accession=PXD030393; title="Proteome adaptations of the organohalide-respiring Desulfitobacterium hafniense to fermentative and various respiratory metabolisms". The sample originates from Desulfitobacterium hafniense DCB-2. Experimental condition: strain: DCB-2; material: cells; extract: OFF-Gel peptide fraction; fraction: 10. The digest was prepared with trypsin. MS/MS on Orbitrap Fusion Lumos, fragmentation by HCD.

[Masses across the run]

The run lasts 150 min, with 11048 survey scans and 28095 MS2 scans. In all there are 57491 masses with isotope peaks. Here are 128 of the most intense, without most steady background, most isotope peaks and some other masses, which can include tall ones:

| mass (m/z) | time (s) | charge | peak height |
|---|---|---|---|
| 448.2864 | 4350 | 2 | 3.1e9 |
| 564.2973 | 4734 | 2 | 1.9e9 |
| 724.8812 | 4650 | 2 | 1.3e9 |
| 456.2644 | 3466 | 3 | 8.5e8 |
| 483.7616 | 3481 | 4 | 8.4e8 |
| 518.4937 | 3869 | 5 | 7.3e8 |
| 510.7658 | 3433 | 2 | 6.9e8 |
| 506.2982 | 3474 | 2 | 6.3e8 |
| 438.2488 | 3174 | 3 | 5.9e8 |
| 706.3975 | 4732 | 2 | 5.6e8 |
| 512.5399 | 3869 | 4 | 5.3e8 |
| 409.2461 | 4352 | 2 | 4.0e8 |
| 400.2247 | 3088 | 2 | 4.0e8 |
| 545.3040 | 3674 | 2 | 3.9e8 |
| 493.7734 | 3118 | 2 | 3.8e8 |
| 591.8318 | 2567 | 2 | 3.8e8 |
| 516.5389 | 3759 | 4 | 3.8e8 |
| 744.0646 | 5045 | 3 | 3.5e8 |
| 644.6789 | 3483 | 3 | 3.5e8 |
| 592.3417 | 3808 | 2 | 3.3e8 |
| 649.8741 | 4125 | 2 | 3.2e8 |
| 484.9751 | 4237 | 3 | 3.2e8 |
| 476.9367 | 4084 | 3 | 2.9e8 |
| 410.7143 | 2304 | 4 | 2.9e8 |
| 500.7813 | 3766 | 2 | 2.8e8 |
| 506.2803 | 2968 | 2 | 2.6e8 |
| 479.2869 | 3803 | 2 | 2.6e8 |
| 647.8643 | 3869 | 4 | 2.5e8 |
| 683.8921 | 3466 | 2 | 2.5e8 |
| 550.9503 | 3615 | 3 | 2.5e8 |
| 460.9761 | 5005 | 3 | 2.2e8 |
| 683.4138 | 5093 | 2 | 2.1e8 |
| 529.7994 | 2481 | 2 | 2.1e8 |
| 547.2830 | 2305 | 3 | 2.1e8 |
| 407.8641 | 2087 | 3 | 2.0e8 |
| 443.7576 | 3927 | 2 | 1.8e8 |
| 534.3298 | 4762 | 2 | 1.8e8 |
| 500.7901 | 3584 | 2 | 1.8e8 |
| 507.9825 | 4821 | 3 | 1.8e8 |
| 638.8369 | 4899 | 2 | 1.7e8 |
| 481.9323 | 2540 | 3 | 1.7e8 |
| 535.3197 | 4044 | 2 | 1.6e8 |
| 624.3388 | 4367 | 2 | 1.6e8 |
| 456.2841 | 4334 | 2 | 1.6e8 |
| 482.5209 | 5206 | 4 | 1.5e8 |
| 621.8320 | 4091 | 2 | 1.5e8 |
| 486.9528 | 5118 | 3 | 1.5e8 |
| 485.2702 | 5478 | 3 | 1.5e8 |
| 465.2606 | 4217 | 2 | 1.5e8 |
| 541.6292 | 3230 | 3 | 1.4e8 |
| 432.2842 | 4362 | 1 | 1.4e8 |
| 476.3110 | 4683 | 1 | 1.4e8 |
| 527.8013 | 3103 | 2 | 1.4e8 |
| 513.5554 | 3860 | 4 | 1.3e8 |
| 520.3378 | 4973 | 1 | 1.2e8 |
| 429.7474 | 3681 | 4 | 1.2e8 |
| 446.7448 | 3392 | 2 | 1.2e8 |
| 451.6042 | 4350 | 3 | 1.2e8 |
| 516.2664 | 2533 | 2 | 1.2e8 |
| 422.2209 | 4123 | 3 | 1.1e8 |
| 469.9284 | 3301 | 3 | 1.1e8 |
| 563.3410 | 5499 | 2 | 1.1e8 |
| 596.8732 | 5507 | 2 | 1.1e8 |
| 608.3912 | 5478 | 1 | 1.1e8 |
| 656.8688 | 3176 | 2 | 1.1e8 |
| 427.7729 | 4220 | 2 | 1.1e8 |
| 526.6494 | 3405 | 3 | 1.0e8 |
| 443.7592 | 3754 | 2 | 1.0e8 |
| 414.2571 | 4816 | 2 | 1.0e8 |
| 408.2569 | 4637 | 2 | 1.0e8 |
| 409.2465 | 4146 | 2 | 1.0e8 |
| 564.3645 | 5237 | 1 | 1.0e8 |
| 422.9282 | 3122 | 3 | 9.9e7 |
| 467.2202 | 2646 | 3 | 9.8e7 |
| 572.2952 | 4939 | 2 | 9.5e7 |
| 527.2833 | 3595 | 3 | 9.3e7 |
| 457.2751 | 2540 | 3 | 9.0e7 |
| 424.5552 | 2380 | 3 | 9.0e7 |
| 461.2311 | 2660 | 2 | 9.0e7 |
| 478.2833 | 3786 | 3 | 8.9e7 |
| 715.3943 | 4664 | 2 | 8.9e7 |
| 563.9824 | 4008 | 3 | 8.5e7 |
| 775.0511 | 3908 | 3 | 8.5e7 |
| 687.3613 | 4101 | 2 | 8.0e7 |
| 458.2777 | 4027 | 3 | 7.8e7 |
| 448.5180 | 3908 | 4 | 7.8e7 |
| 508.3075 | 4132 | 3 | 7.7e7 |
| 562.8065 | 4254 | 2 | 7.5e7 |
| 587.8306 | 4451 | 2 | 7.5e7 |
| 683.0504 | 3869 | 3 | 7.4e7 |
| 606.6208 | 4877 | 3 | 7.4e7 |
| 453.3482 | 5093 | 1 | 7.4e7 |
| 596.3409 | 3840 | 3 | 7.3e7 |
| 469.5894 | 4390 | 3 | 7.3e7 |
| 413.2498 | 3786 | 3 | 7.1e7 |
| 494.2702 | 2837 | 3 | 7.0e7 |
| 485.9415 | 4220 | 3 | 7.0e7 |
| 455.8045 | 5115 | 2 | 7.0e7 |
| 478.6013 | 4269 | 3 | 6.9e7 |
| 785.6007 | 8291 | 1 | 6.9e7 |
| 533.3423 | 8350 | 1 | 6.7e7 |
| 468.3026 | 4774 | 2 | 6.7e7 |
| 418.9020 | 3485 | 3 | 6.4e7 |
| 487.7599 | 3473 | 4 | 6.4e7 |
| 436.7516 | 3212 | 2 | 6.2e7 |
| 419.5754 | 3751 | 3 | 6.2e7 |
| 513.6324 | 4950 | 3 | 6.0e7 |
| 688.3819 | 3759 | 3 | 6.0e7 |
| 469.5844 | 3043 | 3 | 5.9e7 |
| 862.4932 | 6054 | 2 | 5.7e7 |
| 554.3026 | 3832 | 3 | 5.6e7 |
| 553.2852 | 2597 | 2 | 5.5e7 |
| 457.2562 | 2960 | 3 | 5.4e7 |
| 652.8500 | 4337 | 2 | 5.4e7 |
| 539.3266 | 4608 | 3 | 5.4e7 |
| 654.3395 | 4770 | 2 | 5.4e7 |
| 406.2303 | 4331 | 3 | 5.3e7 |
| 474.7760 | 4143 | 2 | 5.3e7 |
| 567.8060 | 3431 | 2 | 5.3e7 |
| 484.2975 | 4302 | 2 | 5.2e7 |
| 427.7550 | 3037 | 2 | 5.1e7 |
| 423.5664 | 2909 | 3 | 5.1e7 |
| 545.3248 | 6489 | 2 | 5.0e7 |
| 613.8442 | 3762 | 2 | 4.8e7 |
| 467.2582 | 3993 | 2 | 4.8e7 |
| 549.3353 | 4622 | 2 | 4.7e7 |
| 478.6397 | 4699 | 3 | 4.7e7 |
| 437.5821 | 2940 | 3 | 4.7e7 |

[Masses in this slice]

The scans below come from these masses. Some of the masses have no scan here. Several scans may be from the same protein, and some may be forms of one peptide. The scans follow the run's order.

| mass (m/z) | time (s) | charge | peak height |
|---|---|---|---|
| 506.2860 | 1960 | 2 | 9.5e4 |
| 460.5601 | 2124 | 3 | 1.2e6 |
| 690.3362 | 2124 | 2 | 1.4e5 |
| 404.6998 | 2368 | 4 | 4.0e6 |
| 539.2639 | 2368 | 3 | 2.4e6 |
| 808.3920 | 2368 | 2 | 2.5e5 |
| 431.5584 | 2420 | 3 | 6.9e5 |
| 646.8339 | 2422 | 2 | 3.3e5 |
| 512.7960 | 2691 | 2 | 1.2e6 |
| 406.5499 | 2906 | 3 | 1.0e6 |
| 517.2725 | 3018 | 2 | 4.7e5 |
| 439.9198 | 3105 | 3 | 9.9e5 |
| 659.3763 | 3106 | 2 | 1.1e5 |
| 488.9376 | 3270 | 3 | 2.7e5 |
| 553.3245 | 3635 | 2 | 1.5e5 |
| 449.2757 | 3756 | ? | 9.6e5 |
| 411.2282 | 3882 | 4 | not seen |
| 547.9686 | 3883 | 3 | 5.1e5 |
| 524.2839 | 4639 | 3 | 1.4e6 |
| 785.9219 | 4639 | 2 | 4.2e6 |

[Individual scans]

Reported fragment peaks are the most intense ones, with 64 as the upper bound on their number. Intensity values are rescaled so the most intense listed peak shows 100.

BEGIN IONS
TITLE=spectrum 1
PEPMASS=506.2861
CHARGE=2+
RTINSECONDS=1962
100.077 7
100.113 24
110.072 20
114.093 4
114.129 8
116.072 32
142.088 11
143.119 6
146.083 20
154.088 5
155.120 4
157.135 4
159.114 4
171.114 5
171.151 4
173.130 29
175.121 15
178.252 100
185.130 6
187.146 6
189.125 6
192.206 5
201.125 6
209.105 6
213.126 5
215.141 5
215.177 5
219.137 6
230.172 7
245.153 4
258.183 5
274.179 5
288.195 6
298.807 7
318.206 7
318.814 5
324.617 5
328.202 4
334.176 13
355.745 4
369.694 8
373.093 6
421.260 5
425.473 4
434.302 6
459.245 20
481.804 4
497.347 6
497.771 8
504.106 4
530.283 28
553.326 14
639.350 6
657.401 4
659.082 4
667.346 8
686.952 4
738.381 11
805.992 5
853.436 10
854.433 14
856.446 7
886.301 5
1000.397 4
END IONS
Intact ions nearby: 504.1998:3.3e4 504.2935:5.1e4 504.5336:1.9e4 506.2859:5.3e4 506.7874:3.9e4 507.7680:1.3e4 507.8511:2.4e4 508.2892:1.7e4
Annotated peaks: 175.121 y1 | 553.326 y5 | 459.245 b2 | 530.283 b3 | 667.346 b4 | 334.176 b4++ | 738.381 b5 | 369.694 b5++ | 328.202 y3-NH3 | 639.350 a4 | 497.771 p-NH3++ | 110.072 immonium H | 230.172 cleaved tag
Plausible peptides:
1. (+229.16)-NDAHAVR [85%]
2. none of these [15%]

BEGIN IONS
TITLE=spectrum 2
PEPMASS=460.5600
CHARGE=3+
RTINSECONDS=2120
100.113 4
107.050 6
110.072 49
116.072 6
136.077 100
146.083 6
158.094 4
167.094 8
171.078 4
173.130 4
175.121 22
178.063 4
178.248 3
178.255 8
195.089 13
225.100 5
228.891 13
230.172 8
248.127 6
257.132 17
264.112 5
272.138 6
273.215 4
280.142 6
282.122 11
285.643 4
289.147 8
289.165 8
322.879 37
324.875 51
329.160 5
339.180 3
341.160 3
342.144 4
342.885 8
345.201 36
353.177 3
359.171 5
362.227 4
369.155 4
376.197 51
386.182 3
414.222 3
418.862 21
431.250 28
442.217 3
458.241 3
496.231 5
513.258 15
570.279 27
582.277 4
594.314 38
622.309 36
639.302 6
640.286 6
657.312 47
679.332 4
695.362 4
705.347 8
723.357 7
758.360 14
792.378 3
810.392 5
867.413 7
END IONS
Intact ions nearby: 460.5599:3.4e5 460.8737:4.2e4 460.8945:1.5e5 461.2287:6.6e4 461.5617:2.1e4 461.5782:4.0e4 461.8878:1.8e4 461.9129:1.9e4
Annotated peaks: 175.121 y1 | 289.165 y2 | 376.197 y3 | 513.258 y4 | 257.132 y4++ | 570.279 y5 | 285.643 y5++ | 657.312 y6 | 329.160 y6++ | 758.360 y7 | 345.201 b1 | 622.309 b3 | 723.357 b4 | 810.392 b5 | 867.413 b6 | 158.094 y1-NH3 | 272.138 y2-NH3 | 359.171 y3-NH3 | 496.231 y4-NH3 | 248.127 y4-H2O++ | 639.302 y6-H2O | 640.286 y6-NH3 | 442.217 b2-NH3 | 705.347 b4-H2O | 792.378 b5-H2O | 431.250 a2 | 594.314 a3 | 695.362 a4 | 167.094 internal GH-CO | 195.089 internal GH | 225.100 internal HS | 264.112 internal SGH-H2O | 282.122 internal SGH | 369.155 internal SGHS | 110.072 immonium H | 136.077 immonium Y | 230.172 cleaved tag
Plausible peptides:
1. (+229.16)-DNYTSGHSNR [99%]

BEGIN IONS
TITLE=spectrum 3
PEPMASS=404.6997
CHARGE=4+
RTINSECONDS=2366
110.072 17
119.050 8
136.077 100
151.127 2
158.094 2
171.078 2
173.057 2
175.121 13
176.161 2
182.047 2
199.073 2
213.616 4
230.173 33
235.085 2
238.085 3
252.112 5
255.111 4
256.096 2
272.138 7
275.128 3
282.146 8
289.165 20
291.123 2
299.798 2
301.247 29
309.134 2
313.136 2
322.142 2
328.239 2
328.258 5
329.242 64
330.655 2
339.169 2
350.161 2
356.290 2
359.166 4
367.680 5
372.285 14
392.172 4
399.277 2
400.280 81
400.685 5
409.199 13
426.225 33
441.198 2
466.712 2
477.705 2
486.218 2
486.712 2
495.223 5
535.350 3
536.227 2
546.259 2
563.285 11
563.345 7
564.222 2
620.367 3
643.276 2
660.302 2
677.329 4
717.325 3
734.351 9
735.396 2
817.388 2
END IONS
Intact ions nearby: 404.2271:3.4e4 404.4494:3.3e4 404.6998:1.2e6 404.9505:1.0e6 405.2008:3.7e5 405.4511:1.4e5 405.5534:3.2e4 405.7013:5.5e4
Annotated peaks: 175.121 y1 | 289.165 y2 | 426.225 y3 | 213.616 y3++ | 563.285 y4 | 282.146 y4++ | 677.329 y5 | 339.169 y5++ | 734.351 y6 | 367.680 y6++ | 441.198 y7++ | 329.242 b1 | 400.280 b2 | 563.345 b3 | 620.367 b4 | 735.396 b5 | 158.094 y1-NH3 | 272.138 y2-NH3 | 409.199 y3-NH3 | 546.259 y4-NH3 | 660.302 y5-NH3 | 330.655 y5-NH3++ | 717.325 y6-NH3 | 359.166 y6-NH3++ | 817.388 y7-CH4SO | 301.247 a1 | 372.285 a2 | 535.350 a3 | 173.057 internal GD | 252.112 internal NH | 275.128 internal HH | 309.134 internal GNH | 110.072 immonium H | 136.077 immonium Y | 230.173 cleaved tag
Plausible peptides:
1. (+229.16)-VAYGDM(+15.99)GNHHNR [99%]

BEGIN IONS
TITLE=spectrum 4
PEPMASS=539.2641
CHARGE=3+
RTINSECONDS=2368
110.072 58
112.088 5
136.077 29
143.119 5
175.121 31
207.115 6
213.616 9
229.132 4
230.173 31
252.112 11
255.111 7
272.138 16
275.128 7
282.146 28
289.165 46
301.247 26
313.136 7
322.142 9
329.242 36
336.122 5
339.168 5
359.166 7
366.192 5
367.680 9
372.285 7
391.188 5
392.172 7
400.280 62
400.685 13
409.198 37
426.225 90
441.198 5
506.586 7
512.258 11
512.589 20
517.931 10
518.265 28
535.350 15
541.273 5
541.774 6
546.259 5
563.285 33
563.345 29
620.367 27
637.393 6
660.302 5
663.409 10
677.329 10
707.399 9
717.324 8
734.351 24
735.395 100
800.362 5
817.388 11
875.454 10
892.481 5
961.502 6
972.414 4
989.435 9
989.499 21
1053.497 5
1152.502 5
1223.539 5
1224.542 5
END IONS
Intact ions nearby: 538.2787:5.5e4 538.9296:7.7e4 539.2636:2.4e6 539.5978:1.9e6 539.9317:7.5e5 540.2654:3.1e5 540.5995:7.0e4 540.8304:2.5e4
Same neutral mass as scan 3, in a different charge state and at about the same time. The peaks in common include that scan's y3++, y4, y4++, y5, y5++, y6, y6++ and y7++.
Annotated peaks: 175.121 y1 | 289.165 y2 | 426.225 y3 | 213.616 y3++ | 563.285 y4 | 282.146 y4++ | 677.329 y5 | 339.168 y5++ | 734.351 y6 | 367.680 y6++ | 441.198 y7++ | 329.242 b1 | 400.280 b2 | 563.345 b3 | 620.367 b4 | 735.395 b5 | 1053.497 b8 | 272.138 y2-NH3 | 409.198 y3-NH3 | 546.259 y4-NH3 | 660.302 y5-NH3 | 717.324 y6-NH3 | 359.166 y6-NH3++ | 817.388 y7-CH4SO | 989.435 y9-CH4SO | 1152.502 y10-CH4SO | 1223.539 y11-CH4SO | 875.454 b7-CH4SO | 989.499 b8-CH4SO | 301.247 a1 | 372.285 a2 | 535.350 a3 | 707.399 a5 | 517.931 p-CH4SO+++ | 252.112 internal NH | 275.128 internal HH | 336.122 internal YGD | 110.072 immonium H | 112.088 immonium R-NH3 | 136.077 immonium Y | 230.173 cleaved tag | 1224.542 y11-CH4SO isotope
Plausible peptides:
1. (+229.16)-VAYGDM(+15.99)GNHHNR [99%]

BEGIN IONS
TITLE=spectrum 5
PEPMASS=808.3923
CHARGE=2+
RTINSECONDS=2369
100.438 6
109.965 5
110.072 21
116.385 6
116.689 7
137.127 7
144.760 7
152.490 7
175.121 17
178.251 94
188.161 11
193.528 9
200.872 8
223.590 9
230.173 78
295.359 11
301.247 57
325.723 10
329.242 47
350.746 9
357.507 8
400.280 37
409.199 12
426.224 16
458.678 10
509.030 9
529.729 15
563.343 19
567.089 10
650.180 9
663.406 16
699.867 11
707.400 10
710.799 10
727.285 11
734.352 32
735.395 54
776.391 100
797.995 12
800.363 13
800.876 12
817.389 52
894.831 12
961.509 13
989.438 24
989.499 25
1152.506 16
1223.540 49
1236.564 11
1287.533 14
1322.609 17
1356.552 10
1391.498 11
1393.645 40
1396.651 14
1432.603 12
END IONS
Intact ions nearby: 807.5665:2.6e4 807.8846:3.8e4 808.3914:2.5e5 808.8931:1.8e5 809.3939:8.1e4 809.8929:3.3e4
The same neutral mass as scan 3, at another charge and at about the same time. The peaks in common include scan 3's b1, b2, b3, b5, y1, y3 and y6.
Annotated peaks: 175.121 y1 | 426.224 y3 | 734.352 y6 | 1287.533 y11 | 329.242 b1 | 400.280 b2 | 563.343 b3 | 735.395 b5 | 409.199 y3-NH3 | 817.389 y7-CH4SO | 989.438 y9-CH4SO | 1152.506 y10-CH4SO | 1223.540 y11-CH4SO | 989.499 b8-CH4SO | 301.247 a1 | 707.400 a5 | 776.391 p-CH4SO++ | 110.072 immonium H | 230.173 cleaved tag
Plausible peptides:
1. (+229.16)-VAYGDM(+15.99)GNHHNR [98%]

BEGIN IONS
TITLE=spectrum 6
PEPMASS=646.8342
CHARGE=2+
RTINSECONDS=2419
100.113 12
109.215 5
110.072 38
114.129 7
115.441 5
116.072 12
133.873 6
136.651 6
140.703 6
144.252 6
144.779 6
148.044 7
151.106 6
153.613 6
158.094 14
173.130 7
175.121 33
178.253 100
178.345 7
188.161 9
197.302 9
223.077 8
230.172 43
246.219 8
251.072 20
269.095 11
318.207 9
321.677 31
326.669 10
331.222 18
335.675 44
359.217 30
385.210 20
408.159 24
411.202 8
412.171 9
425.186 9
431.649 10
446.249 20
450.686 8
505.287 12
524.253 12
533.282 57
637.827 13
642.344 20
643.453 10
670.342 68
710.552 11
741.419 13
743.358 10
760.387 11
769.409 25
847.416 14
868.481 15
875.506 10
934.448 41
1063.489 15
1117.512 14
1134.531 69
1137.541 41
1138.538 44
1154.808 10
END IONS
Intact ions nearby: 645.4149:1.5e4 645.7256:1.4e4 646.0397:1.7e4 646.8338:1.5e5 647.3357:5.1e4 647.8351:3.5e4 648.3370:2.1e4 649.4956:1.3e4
Annotated peaks: 175.121 y1 | 425.186 y3 | 524.253 y4 | 760.387 y6 | 847.416 y7 | 934.448 y8 | 359.217 b1 | 446.249 b2 | 533.282 b3 | 670.342 b4 | 335.675 b4++ | 769.409 b5 | 385.210 b5++ | 868.481 b6 | 158.094 y1-NH3 | 408.159 y3-NH3 | 743.358 y6-NH3 | 326.669 b4-H2O++ | 331.222 a1 | 505.287 a3 | 642.344 a4 | 741.419 a5 | 637.827 p-H2O++ | 223.077 internal SM(+31.99)-CO | 251.072 internal SM(+31.99) | 411.202 internal SSHV | 110.072 immonium H | 230.172 cleaved tag
Plausible peptides:
1. (+229.16)-ESSHVVSM(+31.99)R [90%]

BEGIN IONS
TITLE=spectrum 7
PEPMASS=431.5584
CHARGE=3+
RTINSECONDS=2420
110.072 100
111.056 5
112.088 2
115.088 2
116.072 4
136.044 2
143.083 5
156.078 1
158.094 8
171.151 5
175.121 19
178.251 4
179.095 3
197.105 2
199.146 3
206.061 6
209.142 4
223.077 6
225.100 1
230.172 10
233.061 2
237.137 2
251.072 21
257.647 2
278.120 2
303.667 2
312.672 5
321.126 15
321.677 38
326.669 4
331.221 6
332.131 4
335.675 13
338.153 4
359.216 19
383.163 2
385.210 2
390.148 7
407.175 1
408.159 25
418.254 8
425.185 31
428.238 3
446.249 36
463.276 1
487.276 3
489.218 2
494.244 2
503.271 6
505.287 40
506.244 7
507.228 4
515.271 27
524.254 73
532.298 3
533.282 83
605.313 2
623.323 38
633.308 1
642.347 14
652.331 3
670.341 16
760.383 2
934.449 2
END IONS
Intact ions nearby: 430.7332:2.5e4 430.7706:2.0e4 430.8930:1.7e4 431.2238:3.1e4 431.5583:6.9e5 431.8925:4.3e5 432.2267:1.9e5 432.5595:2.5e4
The same neutral mass as scan 6, in a different charge state and at about the same time. The peaks in common include scan 6's b4, b4++, b5++, y1, y3, y4, y6 and y8.
Annotated peaks: 175.121 y1 | 338.153 y2 | 425.185 y3 | 524.254 y4 | 623.323 y5 | 760.383 y6 | 934.449 y8 | 359.216 b1 | 446.249 b2 | 533.282 b3 | 670.341 b4 | 335.675 b4++ | 385.210 b5++ | 158.094 y1-NH3 | 321.126 y2-NH3 | 407.175 y3-H2O | 408.159 y3-NH3 | 506.244 y4-H2O | 507.228 y4-NH3 | 605.313 y5-H2O | 428.238 b2-H2O | 515.271 b3-H2O | 652.331 b4-H2O | 326.669 b4-H2O++ | 331.221 a1 | 418.254 a2 | 505.287 a3 | 642.347 a4 | 171.151 internal VV-CO | 197.105 internal SH-CO | 199.146 internal VV | 209.142 internal HV-CO | 223.077 internal SM(+31.99)-CO | 225.100 internal SH | 233.061 internal SM(+31.99)-H2O | 237.137 internal HV | 251.072 internal SM(+31.99) | 110.072 immonium H | 112.088 immonium R-NH3 | 230.172 cleaved tag
Plausible peptides:
1. (+229.16)-ESSHVVSM(+31.99)R [90%]

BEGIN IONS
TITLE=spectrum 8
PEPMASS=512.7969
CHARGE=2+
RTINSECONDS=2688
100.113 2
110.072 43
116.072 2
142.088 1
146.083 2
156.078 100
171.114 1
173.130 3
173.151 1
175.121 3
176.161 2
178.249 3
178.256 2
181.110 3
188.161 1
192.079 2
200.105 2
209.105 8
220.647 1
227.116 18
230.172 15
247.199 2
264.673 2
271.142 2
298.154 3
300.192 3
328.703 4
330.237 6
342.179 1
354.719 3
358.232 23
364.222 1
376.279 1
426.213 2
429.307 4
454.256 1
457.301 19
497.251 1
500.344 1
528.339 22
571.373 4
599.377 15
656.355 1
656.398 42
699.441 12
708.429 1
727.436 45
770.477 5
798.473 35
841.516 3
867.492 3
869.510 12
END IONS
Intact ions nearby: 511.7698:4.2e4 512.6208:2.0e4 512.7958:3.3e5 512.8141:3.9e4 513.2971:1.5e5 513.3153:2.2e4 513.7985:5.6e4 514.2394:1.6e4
Annotated peaks: 156.078 y1 | 227.116 y2 | 298.154 y3 | 426.213 y5 | 497.251 y6 | 358.232 b1 | 457.301 b2 | 528.339 b3 | 599.377 b4 | 656.398 b5 | 727.436 b6 | 798.473 b7 | 869.510 b8 | 209.105 y2-H2O | 330.237 a1 | 429.307 a2 | 500.344 a3 | 699.441 a6 | 770.477 a7 | 841.516 a8 | 171.114 internal VA | 200.105 internal AAG | 271.142 internal AAGA | 110.072 immonium H | 230.172 cleaved tag
Plausible peptides:
1. (+229.16)-QVAAGAAAH [99%]

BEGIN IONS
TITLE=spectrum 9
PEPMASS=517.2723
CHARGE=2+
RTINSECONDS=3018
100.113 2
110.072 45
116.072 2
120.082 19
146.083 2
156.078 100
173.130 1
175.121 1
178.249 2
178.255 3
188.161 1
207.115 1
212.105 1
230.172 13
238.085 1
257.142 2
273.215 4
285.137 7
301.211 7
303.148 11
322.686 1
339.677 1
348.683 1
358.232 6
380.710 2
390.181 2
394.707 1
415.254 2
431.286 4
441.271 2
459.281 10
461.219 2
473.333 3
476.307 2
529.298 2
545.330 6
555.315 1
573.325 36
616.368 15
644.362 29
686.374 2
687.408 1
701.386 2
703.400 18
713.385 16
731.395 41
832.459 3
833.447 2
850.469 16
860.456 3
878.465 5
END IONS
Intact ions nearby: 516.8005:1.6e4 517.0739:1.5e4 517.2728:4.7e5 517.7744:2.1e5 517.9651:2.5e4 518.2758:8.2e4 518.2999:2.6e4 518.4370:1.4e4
Annotated peaks: 156.078 y1 | 303.148 y2 | 390.181 y3 | 461.219 y4 | 301.211 b1 | 358.232 b2 | 459.281 b3 | 573.325 b4 | 644.362 b5 | 731.395 b6 | 878.465 b7 | 285.137 y2-H2O | 441.271 b3-H2O | 555.315 b4-H2O | 713.385 b6-H2O | 860.456 b7-H2O | 273.215 a1 | 431.286 a3 | 545.330 a4 | 616.368 a5 | 703.400 a6 | 850.469 a7 | 110.072 immonium H | 120.082 immonium F | 230.172 cleaved tag
Plausible peptides:
1. (+229.16)-AGTNASFH [99%]

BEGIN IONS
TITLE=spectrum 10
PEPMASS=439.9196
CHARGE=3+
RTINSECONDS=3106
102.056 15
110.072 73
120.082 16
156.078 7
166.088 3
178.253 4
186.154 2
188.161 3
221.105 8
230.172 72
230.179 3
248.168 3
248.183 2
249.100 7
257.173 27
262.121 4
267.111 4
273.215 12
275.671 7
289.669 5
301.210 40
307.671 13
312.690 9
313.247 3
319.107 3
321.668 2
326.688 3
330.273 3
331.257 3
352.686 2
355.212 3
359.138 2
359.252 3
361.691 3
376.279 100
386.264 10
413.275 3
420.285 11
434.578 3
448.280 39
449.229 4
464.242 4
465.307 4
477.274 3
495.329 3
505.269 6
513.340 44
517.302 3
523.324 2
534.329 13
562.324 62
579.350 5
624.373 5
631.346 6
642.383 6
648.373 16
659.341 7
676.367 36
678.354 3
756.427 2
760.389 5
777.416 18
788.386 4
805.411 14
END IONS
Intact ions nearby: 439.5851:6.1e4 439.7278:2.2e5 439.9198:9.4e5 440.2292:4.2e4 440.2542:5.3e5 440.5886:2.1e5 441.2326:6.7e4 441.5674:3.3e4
Annotated peaks: 376.279 y1 | 513.340 y2 | 257.173 y2++ | 642.383 y3 | 756.427 y4 | 301.210 b1 | 448.280 b2 | 562.324 b3 | 676.367 b4 | 805.411 b5 | 359.252 y1-NH3 | 495.329 y2-H2O | 624.373 y3-H2O | 312.690 y3-H2O++ | 659.341 b4-NH3 | 788.386 b5-NH3 | 273.215 a1 | 420.285 a2 | 534.329 a3 | 648.373 a4 | 777.416 a5 | 249.100 internal EH-H2O | 262.121 internal FN | 267.111 internal EH | 102.056 immonium E | 110.072 immonium H | 120.082 immonium F | 230.172 cleaved tag
Plausible peptides:
1. (+229.16)-AFNNEHK(+229.16) [99%]

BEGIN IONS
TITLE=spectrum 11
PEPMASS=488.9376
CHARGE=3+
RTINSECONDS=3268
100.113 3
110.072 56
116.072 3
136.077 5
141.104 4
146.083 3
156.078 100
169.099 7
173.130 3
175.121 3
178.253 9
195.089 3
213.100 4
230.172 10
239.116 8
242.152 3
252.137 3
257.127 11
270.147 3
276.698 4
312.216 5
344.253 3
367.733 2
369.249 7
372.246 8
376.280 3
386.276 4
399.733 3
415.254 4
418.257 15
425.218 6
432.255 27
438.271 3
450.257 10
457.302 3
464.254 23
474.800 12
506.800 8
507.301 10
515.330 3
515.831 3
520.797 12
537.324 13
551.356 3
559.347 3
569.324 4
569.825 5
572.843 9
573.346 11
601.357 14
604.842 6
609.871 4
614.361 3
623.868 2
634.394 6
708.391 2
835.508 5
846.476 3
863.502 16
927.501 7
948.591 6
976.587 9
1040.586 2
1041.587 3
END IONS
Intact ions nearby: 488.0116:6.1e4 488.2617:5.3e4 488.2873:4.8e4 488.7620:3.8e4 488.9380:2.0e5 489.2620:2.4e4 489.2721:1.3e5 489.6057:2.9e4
Annotated peaks: 156.078 y1 | 257.127 y2 | 425.218 y4 | 386.276 b1 | 399.733 b5++ | 927.501 b6 | 464.254 b6++ | 1040.586 b7 | 520.797 b7++ | 569.324 b8++ | 604.842 b9++ | 239.116 y2-H2O | 634.394 b4-NH3 | 863.502 b6-CH4SO | 976.587 b7-CH4SO | 141.104 internal PA-CO | 169.099 internal PA | 252.137 internal PAT-H2O | 270.147 internal PAT | 110.072 immonium H | 230.172 cleaved tag | 569.825 b8++ isotope | 1041.587 b7 isotope
Plausible peptides:
1. (+229.16)-RPPAM(+15.99)EIPATH [95%]

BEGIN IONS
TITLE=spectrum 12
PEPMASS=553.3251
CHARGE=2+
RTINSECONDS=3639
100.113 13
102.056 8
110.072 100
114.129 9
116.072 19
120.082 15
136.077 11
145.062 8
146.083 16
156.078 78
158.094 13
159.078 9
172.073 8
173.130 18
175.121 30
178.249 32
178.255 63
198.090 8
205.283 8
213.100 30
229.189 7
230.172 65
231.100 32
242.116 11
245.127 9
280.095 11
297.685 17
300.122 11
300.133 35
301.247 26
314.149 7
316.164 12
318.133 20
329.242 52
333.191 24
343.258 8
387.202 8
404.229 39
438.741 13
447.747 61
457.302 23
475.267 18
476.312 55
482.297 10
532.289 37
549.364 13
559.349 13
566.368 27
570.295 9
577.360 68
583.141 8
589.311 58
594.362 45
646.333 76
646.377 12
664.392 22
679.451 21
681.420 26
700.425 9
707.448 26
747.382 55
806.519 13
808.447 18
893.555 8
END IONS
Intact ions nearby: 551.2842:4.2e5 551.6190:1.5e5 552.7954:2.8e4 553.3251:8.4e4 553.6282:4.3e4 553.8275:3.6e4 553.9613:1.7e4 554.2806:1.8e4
Annotated peaks: 156.078 y1 | 213.100 y2 | 300.133 y3 | 343.258 b1 | 457.302 b3 | 594.362 b4 | 297.685 b4++ | 707.448 b5 | 806.519 b6 | 893.555 b7 | 566.368 a4 | 679.451 a5 | 110.072 immonium H | 230.172 cleaved tag
Plausible peptides:
1. (+229.16)-LGGHLVSGH [99%]

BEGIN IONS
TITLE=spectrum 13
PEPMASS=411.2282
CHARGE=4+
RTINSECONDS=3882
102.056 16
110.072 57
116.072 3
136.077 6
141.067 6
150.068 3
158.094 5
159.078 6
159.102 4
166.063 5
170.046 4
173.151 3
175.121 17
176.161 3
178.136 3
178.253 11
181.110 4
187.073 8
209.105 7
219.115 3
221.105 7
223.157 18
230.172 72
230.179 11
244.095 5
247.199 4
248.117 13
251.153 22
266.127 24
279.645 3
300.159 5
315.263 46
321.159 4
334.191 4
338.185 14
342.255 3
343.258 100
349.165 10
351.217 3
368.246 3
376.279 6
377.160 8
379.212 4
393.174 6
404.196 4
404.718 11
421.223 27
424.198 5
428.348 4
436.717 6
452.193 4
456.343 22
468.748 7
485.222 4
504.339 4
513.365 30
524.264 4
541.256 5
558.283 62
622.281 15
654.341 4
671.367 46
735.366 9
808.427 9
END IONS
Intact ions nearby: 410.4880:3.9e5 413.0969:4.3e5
Annotated peaks: 175.121 y1 | 338.185 y2 | 485.222 y3 | 622.281 y4 | 735.366 y5 | 436.717 y6++ | 343.258 b1 | 456.343 b2 | 513.365 b3 | 158.094 y1-NH3 | 321.159 y2-NH3 | 421.223 y3-CH4SO | 558.283 y4-CH4SO | 671.367 y5-CH4SO | 808.427 y6-CH4SO | 404.718 y6-CH4SO++ | 315.263 a1 | 428.348 a2 | 244.095 internal GEG | 266.127 internal GAH | 300.159 internal LGE | 379.212 internal GAHL | 102.056 immonium E | 110.072 immonium H | 136.077 immonium Y | 230.172 cleaved tag
Plausible peptides:
1. (+229.16)-LLGEGAHLHM(+15.99)YR [98%]

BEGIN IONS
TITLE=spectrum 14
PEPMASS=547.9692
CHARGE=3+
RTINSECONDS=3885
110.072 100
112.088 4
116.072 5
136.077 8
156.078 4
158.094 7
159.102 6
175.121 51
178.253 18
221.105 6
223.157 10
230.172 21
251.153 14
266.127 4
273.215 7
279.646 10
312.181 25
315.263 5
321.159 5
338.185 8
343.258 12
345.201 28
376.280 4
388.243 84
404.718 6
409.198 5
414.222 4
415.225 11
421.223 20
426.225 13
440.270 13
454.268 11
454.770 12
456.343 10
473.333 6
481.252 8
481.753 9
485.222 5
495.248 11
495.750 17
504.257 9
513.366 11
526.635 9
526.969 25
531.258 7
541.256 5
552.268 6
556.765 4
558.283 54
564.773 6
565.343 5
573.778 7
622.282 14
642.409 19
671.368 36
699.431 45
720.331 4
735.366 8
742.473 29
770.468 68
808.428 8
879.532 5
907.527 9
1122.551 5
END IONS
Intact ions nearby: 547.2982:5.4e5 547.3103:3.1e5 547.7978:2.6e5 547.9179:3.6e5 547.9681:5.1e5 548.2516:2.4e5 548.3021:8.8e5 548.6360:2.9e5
Same neutral mass as scan 13, at another charge and at about the same time. The peaks in common include scan 13's b1, b2, b3, y1, y2, y3, y4 and y5.
Annotated peaks: 175.121 y1 | 338.185 y2 | 485.222 y3 | 622.282 y4 | 735.366 y5 | 343.258 b1 | 456.343 b2 | 513.366 b3 | 642.409 b4 | 699.431 b5 | 770.468 b6 | 907.527 b7 | 454.268 b7++ | 158.094 y1-NH3 | 321.159 y2-NH3 | 421.223 y3-CH4SO | 558.283 y4-CH4SO | 671.368 y5-CH4SO | 808.428 y6-CH4SO | 1122.551 y10-CH4SO | 315.263 a1 | 742.473 a6 | 879.532 a7 | 526.635 p-CH4SO+++ | 266.127 internal GAH | 110.072 immonium H | 112.088 immonium R-NH3 | 136.077 immonium Y | 230.172 cleaved tag | 454.770 b7++ isotope
Plausible peptides:
1. (+229.16)-LLGEGAHLHM(+15.99)YR [98%]

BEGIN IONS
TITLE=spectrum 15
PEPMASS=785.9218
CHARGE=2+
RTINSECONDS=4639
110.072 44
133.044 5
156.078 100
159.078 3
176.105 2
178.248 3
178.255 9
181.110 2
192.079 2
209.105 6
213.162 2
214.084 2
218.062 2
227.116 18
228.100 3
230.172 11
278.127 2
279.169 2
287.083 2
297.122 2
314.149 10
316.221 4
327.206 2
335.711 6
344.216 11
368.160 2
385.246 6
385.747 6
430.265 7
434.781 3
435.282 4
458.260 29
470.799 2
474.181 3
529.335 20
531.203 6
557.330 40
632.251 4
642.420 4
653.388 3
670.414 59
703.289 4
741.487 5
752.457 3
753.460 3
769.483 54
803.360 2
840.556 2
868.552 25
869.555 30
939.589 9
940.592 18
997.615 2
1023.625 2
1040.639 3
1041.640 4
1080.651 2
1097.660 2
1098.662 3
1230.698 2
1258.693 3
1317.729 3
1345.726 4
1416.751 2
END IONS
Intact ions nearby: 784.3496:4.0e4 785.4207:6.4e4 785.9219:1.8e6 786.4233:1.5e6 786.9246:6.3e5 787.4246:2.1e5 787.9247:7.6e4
Annotated peaks: 156.078 y1 | 227.116 y2 | 314.149 y3 | 474.181 y4 | 531.203 y5 | 632.251 y6 | 703.289 y7 | 344.216 b1 | 458.260 b2 | 557.330 b3 | 670.414 b4 | 769.483 b5 | 868.552 b6 | 939.589 b7 | 1040.639 b8 | 1097.660 b9 | 209.105 y2-H2O | 653.388 b4-NH3 | 752.457 b5-NH3 | 316.221 a1 | 430.265 a2 | 529.335 a3 | 642.420 a4 | 741.487 a5 | 840.556 a6 | 159.078 internal TG | 213.162 internal VL | 218.062 internal GC(+57.02) | 327.206 internal NVL | 110.072 immonium H | 133.044 immonium C(cam) | 230.172 cleaved tag
Plausible peptides:
1. (+229.16)-NNVLVVATGC(+57.02)SAH [99%]

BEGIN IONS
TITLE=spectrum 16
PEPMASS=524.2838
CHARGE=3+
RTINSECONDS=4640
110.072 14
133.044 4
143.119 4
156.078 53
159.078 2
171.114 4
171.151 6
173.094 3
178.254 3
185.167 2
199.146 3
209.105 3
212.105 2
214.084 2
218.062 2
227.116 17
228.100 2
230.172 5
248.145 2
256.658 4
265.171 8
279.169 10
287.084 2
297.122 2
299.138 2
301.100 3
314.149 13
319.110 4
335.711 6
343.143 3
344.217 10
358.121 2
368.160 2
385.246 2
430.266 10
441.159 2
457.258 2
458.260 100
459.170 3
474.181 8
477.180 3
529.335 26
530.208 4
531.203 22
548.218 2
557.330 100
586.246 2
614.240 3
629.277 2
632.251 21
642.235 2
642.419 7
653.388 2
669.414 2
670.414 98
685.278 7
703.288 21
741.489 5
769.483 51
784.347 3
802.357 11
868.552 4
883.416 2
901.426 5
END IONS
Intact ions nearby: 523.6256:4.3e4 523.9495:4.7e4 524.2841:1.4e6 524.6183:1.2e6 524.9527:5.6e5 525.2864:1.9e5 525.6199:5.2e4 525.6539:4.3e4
The same neutral mass as scan 15, at another charge and at about the same time. Shared peaks include scan 15's b6, y1, y2, y3, y4, y5, y6 and y7.
Annotated peaks: 156.078 y1 | 227.116 y2 | 314.149 y3 | 474.181 y4 | 531.203 y5 | 632.251 y6 | 703.288 y7 | 802.357 y8 | 901.426 y9 | 344.217 b1 | 458.260 b2 | 557.330 b3 | 670.414 b4 | 769.483 b5 | 868.552 b6 | 209.105 y2-H2O | 614.240 y6-H2O | 685.278 y7-H2O | 343.143 y7-H2O++ | 784.347 y8-H2O | 883.416 y9-H2O | 653.388 b4-NH3 | 430.266 a2 | 529.335 a3 | 642.419 a4 | 741.489 a5 | 143.119 internal VA-CO | 159.078 internal TG | 171.114 internal VA | 171.151 internal VV-CO | 173.094 internal AT | 199.146 internal VV | 218.062 internal GC(+57.02) | 301.100 internal TGC(+57.02)-H2O | 319.110 internal TGC(+57.02) | 110.072 immonium H | 133.044 immonium C(cam) | 230.172 cleaved tag
Plausible peptides:
1. (+229.16)-NNVLVVATGC(+57.02)SAH [99%]

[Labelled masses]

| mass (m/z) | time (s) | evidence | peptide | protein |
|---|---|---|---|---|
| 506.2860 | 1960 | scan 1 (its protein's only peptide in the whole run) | (+229.16)-NDAHAVR | rnmV (rests on one peptide) |
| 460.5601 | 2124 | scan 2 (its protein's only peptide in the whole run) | (+229.16)-DNYTSGHSNR | Metal dependent phosphohydrolase (B8G0P3) (rests on one peptide) |
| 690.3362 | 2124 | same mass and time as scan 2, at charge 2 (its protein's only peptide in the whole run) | (+229.16)-DNYTSGHSNR | Metal dependent phosphohydrolase (B8G0P3) (rests on one peptide) |
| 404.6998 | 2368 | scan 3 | (+229.16)-VAYGDM(+15.99)GNHHNR | Carbon monoxide dehydrogenase (B8FX59) |
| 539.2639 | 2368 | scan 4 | (+229.16)-VAYGDM(+15.99)GNHHNR | Carbon monoxide dehydrogenase (B8FX59) |
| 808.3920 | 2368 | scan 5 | (+229.16)-VAYGDM(+15.99)GNHHNR | Carbon monoxide dehydrogenase (B8FX59) |
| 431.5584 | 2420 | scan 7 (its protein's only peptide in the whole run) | (+229.16)-ESSHVVSM(+31.99)R | Glycerol operon regulatory protein (B8FVI9) (rests on one peptide) |
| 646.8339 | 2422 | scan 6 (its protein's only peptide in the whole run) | (+229.16)-ESSHVVSM(+31.99)R | Glycerol operon regulatory protein (B8FVI9) (rests on one peptide) |
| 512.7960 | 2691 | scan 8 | (+229.16)-QVAAGAAAH | Carbon monoxide dehydrogenase (B8FX59) |
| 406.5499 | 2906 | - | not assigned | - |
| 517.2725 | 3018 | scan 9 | (+229.16)-AGTNASFH | Sigma54 specific transcriptional regulator, Fis family (B8FQQ1) |
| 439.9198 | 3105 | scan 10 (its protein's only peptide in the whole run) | (+229.16)-AFNNEHK(+229.16) | ATP synthase F1 subunit delta (B8FYD2) (rests on one peptide) |
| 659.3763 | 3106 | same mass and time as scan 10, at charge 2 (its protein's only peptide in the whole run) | (+229.16)-AFNNEHK(+229.16) | ATP synthase F1 subunit delta (B8FYD2) (rests on one peptide) |
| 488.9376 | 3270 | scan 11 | (+229.16)-RPPAM(+15.99)EIPATH | Sigma54 specific transcriptional regulator, Fis family (B8FQQ1) |
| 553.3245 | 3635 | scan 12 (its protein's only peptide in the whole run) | (+229.16)-LGGHLVSGH | Riboflavin synthase (B8FXB4) (rests on one peptide) |
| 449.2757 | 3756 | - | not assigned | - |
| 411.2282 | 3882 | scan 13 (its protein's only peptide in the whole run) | (+229.16)-LLGEGAHLHM(+15.99)YR | Cof-like hydrolase (B8FYX3) (rests on one peptide) |
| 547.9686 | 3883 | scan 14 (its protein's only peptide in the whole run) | (+229.16)-LLGEGAHLHM(+15.99)YR | Cof-like hydrolase (B8FYX3) (rests on one peptide) |
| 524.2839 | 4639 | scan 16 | (+229.16)-NNVLVVATGC(+57.02)SAH | Carbon monoxide dehydrogenase (B8FX59) |
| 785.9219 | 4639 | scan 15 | (+229.16)-NNVLVVATGC(+57.02)SAH | Carbon monoxide dehydrogenase (B8FX59) |

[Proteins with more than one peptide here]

- Scans 3, 4, 5, 8, 15 and 16: 3 peptides of Carbon monoxide dehydrogenase (Dhaf_0882, B8FX59). These scans cover residues 83-91, 146-157 and 466-478 of its 635 residues.
- Scans 9 and 11: 2 peptides of Sigma54 specific transcriptional regulator, Fis family (Dhaf_1900, B8FQQ1). These scans cover residues 389-396 and 656-666 of its 717 residues.